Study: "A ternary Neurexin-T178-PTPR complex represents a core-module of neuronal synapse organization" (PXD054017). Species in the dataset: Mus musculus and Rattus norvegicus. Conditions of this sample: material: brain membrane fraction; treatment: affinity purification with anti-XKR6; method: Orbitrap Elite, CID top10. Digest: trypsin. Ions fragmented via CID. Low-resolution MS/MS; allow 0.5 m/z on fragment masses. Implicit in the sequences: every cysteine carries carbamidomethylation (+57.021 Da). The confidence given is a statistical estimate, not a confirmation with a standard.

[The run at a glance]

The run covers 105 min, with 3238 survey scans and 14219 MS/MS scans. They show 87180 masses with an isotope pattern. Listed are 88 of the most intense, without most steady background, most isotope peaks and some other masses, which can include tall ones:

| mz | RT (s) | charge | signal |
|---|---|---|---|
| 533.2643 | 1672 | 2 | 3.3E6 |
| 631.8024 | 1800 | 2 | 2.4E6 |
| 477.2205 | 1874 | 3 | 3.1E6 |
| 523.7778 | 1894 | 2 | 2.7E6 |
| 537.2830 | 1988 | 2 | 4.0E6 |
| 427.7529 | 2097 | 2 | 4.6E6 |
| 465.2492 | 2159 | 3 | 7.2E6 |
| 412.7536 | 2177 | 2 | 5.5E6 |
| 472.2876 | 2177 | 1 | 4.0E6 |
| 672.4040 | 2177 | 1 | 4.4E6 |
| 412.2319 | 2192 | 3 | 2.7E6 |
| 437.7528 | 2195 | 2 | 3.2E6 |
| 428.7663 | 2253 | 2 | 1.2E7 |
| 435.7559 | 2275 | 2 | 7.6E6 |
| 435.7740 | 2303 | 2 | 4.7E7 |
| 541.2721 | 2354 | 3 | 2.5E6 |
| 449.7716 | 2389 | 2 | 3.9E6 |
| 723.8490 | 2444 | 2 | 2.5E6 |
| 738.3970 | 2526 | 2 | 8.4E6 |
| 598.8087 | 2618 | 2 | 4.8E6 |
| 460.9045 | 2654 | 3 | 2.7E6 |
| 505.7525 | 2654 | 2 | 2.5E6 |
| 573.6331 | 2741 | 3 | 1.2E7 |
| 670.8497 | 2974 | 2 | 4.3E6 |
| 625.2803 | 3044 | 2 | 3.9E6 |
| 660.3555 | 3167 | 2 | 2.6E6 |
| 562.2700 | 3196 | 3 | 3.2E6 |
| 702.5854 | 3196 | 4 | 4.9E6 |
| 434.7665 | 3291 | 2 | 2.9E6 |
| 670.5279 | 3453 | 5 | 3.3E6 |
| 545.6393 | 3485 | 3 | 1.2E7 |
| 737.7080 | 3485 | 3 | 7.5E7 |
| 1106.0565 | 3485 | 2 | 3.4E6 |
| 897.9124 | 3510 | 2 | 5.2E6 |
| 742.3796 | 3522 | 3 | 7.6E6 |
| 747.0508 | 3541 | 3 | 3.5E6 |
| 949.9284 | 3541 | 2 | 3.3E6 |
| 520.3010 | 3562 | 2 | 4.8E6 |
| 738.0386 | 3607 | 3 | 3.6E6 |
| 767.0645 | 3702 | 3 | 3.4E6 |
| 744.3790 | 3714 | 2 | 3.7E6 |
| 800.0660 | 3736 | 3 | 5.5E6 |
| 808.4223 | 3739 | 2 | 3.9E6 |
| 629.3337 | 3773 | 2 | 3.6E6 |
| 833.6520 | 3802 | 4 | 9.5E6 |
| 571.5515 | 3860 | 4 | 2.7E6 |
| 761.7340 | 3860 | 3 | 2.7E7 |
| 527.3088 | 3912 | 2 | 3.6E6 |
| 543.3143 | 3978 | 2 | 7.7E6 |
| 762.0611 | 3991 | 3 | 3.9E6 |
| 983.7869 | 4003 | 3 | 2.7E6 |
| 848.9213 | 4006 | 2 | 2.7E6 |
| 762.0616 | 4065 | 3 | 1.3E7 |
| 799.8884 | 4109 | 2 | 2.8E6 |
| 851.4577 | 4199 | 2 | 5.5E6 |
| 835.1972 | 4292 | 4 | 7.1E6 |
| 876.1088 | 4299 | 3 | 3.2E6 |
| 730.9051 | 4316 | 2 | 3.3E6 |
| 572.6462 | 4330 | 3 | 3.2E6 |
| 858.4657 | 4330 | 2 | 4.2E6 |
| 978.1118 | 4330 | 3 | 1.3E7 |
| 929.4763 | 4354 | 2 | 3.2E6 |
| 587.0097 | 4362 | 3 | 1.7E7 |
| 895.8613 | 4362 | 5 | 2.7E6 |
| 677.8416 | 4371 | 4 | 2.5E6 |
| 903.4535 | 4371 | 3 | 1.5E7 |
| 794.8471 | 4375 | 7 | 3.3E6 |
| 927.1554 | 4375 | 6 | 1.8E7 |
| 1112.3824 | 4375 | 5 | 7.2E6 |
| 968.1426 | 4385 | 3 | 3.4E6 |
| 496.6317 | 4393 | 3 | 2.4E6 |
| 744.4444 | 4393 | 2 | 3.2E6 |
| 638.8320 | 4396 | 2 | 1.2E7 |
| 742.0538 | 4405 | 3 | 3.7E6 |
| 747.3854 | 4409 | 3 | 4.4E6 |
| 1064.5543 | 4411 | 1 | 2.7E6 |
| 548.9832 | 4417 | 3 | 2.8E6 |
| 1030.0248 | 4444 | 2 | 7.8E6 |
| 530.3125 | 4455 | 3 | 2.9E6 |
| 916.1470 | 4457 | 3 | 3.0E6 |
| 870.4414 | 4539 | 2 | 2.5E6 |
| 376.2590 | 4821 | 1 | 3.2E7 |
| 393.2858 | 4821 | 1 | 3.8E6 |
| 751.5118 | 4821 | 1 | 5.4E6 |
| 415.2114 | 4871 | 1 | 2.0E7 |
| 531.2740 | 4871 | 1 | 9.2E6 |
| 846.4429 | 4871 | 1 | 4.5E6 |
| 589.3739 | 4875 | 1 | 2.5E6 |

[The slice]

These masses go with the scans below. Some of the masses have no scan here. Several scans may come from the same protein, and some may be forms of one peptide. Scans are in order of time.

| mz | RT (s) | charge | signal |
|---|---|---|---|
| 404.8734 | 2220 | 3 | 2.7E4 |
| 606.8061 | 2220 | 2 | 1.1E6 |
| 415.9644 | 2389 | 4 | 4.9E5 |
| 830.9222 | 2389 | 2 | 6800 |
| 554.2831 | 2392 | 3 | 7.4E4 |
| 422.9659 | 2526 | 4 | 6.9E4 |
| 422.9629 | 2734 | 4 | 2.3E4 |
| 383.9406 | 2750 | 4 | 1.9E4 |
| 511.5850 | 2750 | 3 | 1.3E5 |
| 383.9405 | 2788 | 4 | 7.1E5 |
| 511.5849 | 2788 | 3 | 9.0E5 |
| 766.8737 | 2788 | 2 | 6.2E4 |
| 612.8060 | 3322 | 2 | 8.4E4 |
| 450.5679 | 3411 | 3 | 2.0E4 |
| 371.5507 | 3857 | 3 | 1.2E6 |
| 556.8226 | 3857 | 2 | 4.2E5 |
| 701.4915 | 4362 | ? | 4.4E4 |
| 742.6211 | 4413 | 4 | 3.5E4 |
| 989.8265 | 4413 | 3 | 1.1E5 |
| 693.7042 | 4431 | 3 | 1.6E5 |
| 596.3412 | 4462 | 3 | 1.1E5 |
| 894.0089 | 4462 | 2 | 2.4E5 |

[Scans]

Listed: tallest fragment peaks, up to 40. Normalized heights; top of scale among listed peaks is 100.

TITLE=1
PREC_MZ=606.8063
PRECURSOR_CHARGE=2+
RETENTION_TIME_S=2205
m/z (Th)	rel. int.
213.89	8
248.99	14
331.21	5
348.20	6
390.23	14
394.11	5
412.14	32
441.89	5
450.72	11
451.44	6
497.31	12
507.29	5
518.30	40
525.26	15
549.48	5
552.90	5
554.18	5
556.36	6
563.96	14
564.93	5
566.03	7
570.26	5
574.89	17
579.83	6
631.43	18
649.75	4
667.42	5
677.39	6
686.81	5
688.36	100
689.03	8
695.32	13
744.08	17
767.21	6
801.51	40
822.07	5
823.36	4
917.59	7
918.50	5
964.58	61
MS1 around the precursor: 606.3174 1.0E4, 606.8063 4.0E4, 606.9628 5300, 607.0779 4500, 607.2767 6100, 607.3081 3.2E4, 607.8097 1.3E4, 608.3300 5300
Fragment assignments:
- y3, 390.23
- y4, 518.30
- y5, 631.43
- y6, 688.36
- y7, 801.51
- y8, 964.58
- y9^2+, 556.36
- b2, 248.99
- b3, 412.14
- b4, 525.26
- b6, 695.32
- b7, 823.36
- b3-H2O, 394.11
- b4-H2O, 507.29
- b6-H2O, 677.39
- a4, 497.31
- a6, 667.42
Putative peptide: TM(ox)YLGIQSQR (confidence 99%)
Protein: XK-related protein 6 (Xkr6, E9Q6C8, Mus musculus)

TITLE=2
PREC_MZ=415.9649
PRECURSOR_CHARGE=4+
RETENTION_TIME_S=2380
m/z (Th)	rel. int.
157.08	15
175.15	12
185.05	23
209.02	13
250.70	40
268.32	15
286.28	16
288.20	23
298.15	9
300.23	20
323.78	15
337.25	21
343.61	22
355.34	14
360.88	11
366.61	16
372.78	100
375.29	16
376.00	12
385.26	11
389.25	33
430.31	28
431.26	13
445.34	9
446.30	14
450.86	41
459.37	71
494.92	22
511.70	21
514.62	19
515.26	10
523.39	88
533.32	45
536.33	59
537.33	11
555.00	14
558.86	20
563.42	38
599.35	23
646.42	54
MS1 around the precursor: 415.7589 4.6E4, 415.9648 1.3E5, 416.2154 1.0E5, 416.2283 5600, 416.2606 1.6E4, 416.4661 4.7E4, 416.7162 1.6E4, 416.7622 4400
Fragment assignments:
- y1, 175.15
- y3, 389.25
- y4, 536.33
- y5^2+, 337.25
- y6^2+, 372.78
- y8^2+, 523.39
- y9^2+, 558.86
- b7^2+, 459.37
- b8^2+, 494.92
- b9^2+, 563.42
- y1-H2O, 157.08
- b5-NH3, 599.35
- y7^2+ or b3-H2O, 430.31
- y4 iso1, 537.33
Putative peptide: KRYPAWDAHFVDR (confidence 99%)
Protein: XK-related protein 6 (Xkr6, E9Q6C8, Mus musculus)

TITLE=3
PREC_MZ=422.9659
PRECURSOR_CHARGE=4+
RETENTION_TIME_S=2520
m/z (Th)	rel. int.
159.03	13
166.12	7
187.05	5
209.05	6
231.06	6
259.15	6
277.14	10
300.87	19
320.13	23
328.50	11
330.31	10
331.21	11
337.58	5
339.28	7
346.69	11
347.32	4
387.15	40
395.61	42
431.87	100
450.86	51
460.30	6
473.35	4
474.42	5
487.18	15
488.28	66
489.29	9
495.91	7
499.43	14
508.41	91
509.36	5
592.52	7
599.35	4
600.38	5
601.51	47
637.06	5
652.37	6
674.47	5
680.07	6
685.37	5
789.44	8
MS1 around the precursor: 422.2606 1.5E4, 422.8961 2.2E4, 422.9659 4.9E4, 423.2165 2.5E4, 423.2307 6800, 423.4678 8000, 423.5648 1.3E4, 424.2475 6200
Fragment assignments:
- y2, 331.21
- y2^2+, 166.12
- y5^2+, 346.69
- y6^3+, 277.14
- y7^2+, 450.86
- y7^3+, 300.87
- y8^2+, 508.41
- y9^2+, 601.51
- y10^2+, 637.06
- y11^2+, 685.37
- b2, 320.13
- b4, 488.28
- b6, 789.44
- b6^2+, 395.61
- b11^2+, 680.07
- a4, 460.30
- b8^2+ or y8-H2O^2+, 499.43
- imm. W, 159.03
- b4 iso1, 489.29
Putative peptide: RYPAWDAHFVDRR (confidence 99%)
Protein: XK-related protein 6 (Xkr6, E9Q6C8, Mus musculus)

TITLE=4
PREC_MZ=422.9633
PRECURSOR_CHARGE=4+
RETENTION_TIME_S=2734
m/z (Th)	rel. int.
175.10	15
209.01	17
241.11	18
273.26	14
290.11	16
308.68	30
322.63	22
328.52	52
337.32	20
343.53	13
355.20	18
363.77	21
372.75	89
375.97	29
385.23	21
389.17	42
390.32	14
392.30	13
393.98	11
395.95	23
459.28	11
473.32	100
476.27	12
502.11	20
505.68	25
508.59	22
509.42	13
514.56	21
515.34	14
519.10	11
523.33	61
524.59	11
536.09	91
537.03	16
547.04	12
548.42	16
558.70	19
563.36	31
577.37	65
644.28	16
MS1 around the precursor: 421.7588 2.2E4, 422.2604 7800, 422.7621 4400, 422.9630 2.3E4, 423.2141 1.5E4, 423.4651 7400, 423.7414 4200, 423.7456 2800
Against scan 2, this peptide measures about 27.99 Da heavier. Shared peaks include scan 2's y1, y3, y4, y5^2+, y6^2+, y8^2+ and y9^2+. Moved by the same mass, divided by the ion's charge: scan 2's b7^2+ to 473.32, b9^2+ to 577.37.
Fragment assignments:
- y1, 175.10
- y2, 290.11
- y3, 389.17
- y4, 536.09
- y5^2+, 337.32
- y6^2+, 372.75
- y8^2+, 523.33
- y9^2+, 558.70
- b3, 476.27
- b5, 644.28
- b5^2+, 322.63
- b7^2+, 473.32
- b9^2+, 577.37
- y3 iso1, 390.32
- y4 iso1, 537.03
Putative peptide: (fo)-KRYPAWDAHFVDR (confidence 55%) or K(fo)RYPAWDAHFVDR (confidence 25%)
Protein: XK-related protein 6 (Xkr6, E9Q6C8, Mus musculus), if the peptide is right

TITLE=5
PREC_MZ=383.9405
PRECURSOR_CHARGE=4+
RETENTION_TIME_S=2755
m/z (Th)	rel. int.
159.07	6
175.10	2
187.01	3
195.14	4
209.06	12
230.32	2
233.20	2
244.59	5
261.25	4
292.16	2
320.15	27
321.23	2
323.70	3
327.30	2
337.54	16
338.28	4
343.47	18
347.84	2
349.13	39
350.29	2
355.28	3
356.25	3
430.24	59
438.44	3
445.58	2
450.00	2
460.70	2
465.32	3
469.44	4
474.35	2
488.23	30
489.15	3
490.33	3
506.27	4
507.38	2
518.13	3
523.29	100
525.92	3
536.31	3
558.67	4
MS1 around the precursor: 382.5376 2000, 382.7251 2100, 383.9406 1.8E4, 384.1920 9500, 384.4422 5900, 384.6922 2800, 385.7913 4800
Relative to scan 3, the neutral mass is about 156.10 Da lighter. Recurring here: that scan's b2 and b4. Shifted by that mass, divided by the ion's charge: scan 3's y8^2+ to 430.24 (y7^2+ here), y9^2+ to 523.29 (y8^2+ here).
Fragment assignments:
- y4, 536.31
- y7^2+, 430.24
- y8^2+, 523.29
- y8^3+, 349.13
- b2, 320.15
- b3^2+, 209.06
- b4, 488.23
- b5^2+ or y5^2+, 337.54
- imm. W, 159.07
- b4 iso1, 489.15
Putative peptide: RYPAWDAHFVDR (confidence 99%)
Protein: XK-related protein 6 (Xkr6, E9Q6C8, Mus musculus)

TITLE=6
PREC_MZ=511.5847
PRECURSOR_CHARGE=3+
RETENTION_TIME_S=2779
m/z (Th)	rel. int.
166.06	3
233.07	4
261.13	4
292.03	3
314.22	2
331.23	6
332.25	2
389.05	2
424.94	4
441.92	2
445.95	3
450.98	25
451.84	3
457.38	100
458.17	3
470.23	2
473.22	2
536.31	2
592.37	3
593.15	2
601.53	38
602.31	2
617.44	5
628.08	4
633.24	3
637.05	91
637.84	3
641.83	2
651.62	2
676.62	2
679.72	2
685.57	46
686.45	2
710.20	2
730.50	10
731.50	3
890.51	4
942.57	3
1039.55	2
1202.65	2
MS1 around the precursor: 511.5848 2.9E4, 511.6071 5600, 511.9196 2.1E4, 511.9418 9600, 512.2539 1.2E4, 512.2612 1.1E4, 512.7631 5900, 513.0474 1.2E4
Against scan 3, this peptide measures about 156.10 Da lighter. Shared peaks include scan 3's y2, y2^2+, y7^2+, y9^2+, y10^2+ and y11^2+. Moved by the same mass: scan 3's b6 to 633.24 (b5 here).
Fragment assignments:
- y2, 331.23
- y2^2+, 166.06
- y7^2+, 450.98
- y9^2+, 601.53
- y10^2+, 637.05
- y10^3+, 424.94
- y11^2+, 685.57
- y11^3+, 457.38
- b2, 261.13
- b5, 633.24
- b10, 1202.65
- b11^2+, 679.72
- y7-H2O^2+, 441.92
- y9-H2O^2+, 592.37
- a2, 233.07
Putative peptide: YPAWDAHFVDRR (confidence 99%)
Protein: XK-related protein 6 (Xkr6, E9Q6C8, Mus musculus)

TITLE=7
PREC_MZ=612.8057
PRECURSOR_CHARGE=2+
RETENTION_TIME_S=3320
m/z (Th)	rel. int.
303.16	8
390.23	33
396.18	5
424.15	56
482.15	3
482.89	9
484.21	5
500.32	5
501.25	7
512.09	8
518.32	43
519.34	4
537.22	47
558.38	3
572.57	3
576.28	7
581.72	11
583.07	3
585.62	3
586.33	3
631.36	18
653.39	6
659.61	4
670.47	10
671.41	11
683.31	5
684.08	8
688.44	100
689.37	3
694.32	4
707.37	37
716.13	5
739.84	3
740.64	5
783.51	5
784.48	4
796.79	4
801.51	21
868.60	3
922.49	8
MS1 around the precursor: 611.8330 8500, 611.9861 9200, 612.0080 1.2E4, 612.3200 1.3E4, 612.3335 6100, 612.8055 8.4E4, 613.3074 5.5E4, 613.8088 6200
Against scan 1, the neutral mass is about 12.00 Da heavier. The peaks in common include that scan's y3, y4, y5, y6 and y7. Shifted by that mass: scan 1's b3 to 424.15, b4 to 537.22, b6 to 707.37.
Fragment assignments:
- y2, 303.16
- y3, 390.23
- y4, 518.32
- y5, 631.36
- y6, 688.44
- y7, 801.51
- y8^2+, 482.89
- b3, 424.15
- b4, 537.22
- b6, 707.37
- b8, 922.49
- y4-H2O, 500.32
- y4-NH3, 501.25
- y6-H2O, 670.47
- y6-NH3, 671.41
- y7-H2O, 783.51
- b5-H2O, 576.28
- a3, 396.18
Putative peptide: (fo)-TMYLGIQSQR (confidence 90%)
Protein: XK-related protein 6 (Xkr6, E9Q6C8, Mus musculus)

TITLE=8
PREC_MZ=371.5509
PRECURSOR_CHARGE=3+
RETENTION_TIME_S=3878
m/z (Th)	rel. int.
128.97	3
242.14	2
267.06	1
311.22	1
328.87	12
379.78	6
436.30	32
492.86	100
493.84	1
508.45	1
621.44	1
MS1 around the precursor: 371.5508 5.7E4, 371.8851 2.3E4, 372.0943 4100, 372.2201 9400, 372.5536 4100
Fragment assignments:
- y4, 621.44
- y5^2+, 379.78
- y6^2+, 436.30
- y7^2+, 492.86
- y7^3+, 328.87
- b2, 128.97
- b3, 242.14
Putative peptide: GALIHLFWR (confidence 99%)
Protein: XK-related protein 6 (Xkr6, E9Q6C8, Mus musculus)

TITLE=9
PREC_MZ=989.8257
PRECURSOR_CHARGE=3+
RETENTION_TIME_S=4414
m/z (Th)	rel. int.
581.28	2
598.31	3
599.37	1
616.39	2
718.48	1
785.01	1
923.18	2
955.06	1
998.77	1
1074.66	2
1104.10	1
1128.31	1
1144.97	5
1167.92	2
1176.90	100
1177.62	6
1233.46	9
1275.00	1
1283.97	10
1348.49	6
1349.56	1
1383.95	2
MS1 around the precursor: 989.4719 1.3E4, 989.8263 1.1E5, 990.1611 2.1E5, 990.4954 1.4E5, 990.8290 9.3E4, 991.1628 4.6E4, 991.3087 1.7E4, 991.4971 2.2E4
Fragment assignments:
- y21^2+, 1176.90
- y22^2+, 1233.46
- y23^2+, 1283.97
- y24^2+, 1348.49
- y25^2+, 1383.95
- b6-H2O, 598.31
- b6-H2O iso1, 599.37
Putative peptide: NSAETLPCVSSVTSLM(ox)SLAWVLASYHK (confidence 90%)
Protein: XK-related protein 6 (Xkr6, E9Q6C8, Mus musculus)

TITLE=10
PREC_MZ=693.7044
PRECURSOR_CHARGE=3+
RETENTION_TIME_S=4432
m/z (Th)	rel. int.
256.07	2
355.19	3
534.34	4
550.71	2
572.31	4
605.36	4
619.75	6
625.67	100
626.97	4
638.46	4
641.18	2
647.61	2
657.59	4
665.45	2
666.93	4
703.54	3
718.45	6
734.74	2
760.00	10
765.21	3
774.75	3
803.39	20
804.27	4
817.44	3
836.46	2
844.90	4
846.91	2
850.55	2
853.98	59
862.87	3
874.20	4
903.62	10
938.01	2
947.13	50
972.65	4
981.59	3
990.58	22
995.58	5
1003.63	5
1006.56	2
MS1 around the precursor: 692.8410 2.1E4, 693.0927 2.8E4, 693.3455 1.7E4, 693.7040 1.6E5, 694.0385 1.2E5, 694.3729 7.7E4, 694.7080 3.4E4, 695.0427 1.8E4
Fragment assignments:
- y4, 534.34
- y5, 605.36
- y6, 718.45
- y7, 817.44
- y8, 1003.63
- y12^2+, 703.54
- y13^2+, 760.00
- y14^2+, 803.39
- y15^2+, 853.98
- y16^2+, 903.62
- y17^2+, 947.13
- y18^2+, 990.58
- b4-H2O, 355.19
Putative peptide: VSSVTSLMSLAWVLASYHK (confidence 99%)
Protein: XK-related protein 6 (Xkr6, E9Q6C8, Mus musculus)

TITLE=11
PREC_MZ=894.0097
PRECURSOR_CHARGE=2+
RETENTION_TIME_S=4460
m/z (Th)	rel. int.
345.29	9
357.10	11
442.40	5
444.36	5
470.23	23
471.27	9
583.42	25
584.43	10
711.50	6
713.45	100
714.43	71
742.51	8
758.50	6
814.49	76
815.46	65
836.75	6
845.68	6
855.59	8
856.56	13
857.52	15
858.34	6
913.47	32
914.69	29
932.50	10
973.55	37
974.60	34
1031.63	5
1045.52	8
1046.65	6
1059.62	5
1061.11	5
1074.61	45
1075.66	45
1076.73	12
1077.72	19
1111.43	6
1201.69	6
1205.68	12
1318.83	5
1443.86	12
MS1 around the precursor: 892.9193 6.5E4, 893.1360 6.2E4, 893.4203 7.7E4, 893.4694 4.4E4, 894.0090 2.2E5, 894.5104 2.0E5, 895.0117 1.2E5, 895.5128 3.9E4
Fragment assignments:
- y3, 345.29
- y4, 444.36
- y7, 713.45
- y8, 814.49
- y9, 913.47
- b3, 357.10
- b4, 470.23
- b5, 583.42
- b6, 711.50
- b8, 973.55
- b9, 1074.61
- y10-NH3, 1059.62
- b7-H2O, 856.56
- b7-NH3, 857.52
- a4, 442.40
- b4 iso1, 471.27
- b5 iso1, 584.43
- b7-NH3 iso1, 858.34
Putative peptide: (fo)-TINILQYVTPTAVGIR (confidence 85%)
Protein: XK-related protein 6 (Xkr6, E9Q6C8, Mus musculus)

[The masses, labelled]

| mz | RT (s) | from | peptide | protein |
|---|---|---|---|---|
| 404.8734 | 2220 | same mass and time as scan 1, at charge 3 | TM(ox)YLGIQSQR | Xkr6 |
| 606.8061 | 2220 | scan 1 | TM(ox)YLGIQSQR | Xkr6 |
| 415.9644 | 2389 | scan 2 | KRYPAWDAHFVDR | Xkr6 |
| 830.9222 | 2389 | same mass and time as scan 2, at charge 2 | KRYPAWDAHFVDR | Xkr6 |
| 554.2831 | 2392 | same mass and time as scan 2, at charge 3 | KRYPAWDAHFVDR | Xkr6 |
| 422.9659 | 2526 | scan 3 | RYPAWDAHFVDRR | Xkr6 |
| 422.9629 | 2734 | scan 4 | (fo)-KRYPAWDAHFVDR (uncertain) | Xkr6, if the peptide is right |
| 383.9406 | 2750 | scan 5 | RYPAWDAHFVDR | Xkr6 |
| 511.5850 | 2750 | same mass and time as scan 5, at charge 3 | RYPAWDAHFVDR | Xkr6 |
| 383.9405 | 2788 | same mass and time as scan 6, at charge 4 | YPAWDAHFVDRR | Xkr6 |
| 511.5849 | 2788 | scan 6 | YPAWDAHFVDRR | Xkr6 |
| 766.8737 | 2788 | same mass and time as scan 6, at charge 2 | YPAWDAHFVDRR | Xkr6 |
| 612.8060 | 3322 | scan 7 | (fo)-TMYLGIQSQR | Xkr6 |
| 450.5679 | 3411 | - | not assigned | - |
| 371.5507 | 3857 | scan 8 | GALIHLFWR | Xkr6 |
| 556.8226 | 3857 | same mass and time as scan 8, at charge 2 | GALIHLFWR | Xkr6 |
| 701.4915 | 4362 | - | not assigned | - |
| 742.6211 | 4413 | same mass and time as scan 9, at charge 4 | NSAETLPCVSSVTSLM(ox)SLAWVLASYHK | Xkr6 |
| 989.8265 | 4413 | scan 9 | NSAETLPCVSSVTSLM(ox)SLAWVLASYHK | Xkr6 |
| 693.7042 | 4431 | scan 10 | VSSVTSLMSLAWVLASYHK | Xkr6 |
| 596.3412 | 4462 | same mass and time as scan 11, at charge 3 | (fo)-TINILQYVTPTAVGIR | Xkr6 |
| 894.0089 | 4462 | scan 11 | (fo)-TINILQYVTPTAVGIR | Xkr6 |

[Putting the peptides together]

- Scans 1, 2, 3, 5, 6, 7, 8, 9, 10 and 11: 9 peptides of XK-related protein 6 (Xkr6, E9Q6C8, Mus musculus). These scans cover residues 256-265, 311-337, 353-361, 589-602 and 606-621 of its 638 residues. Scan 4 may belong here too.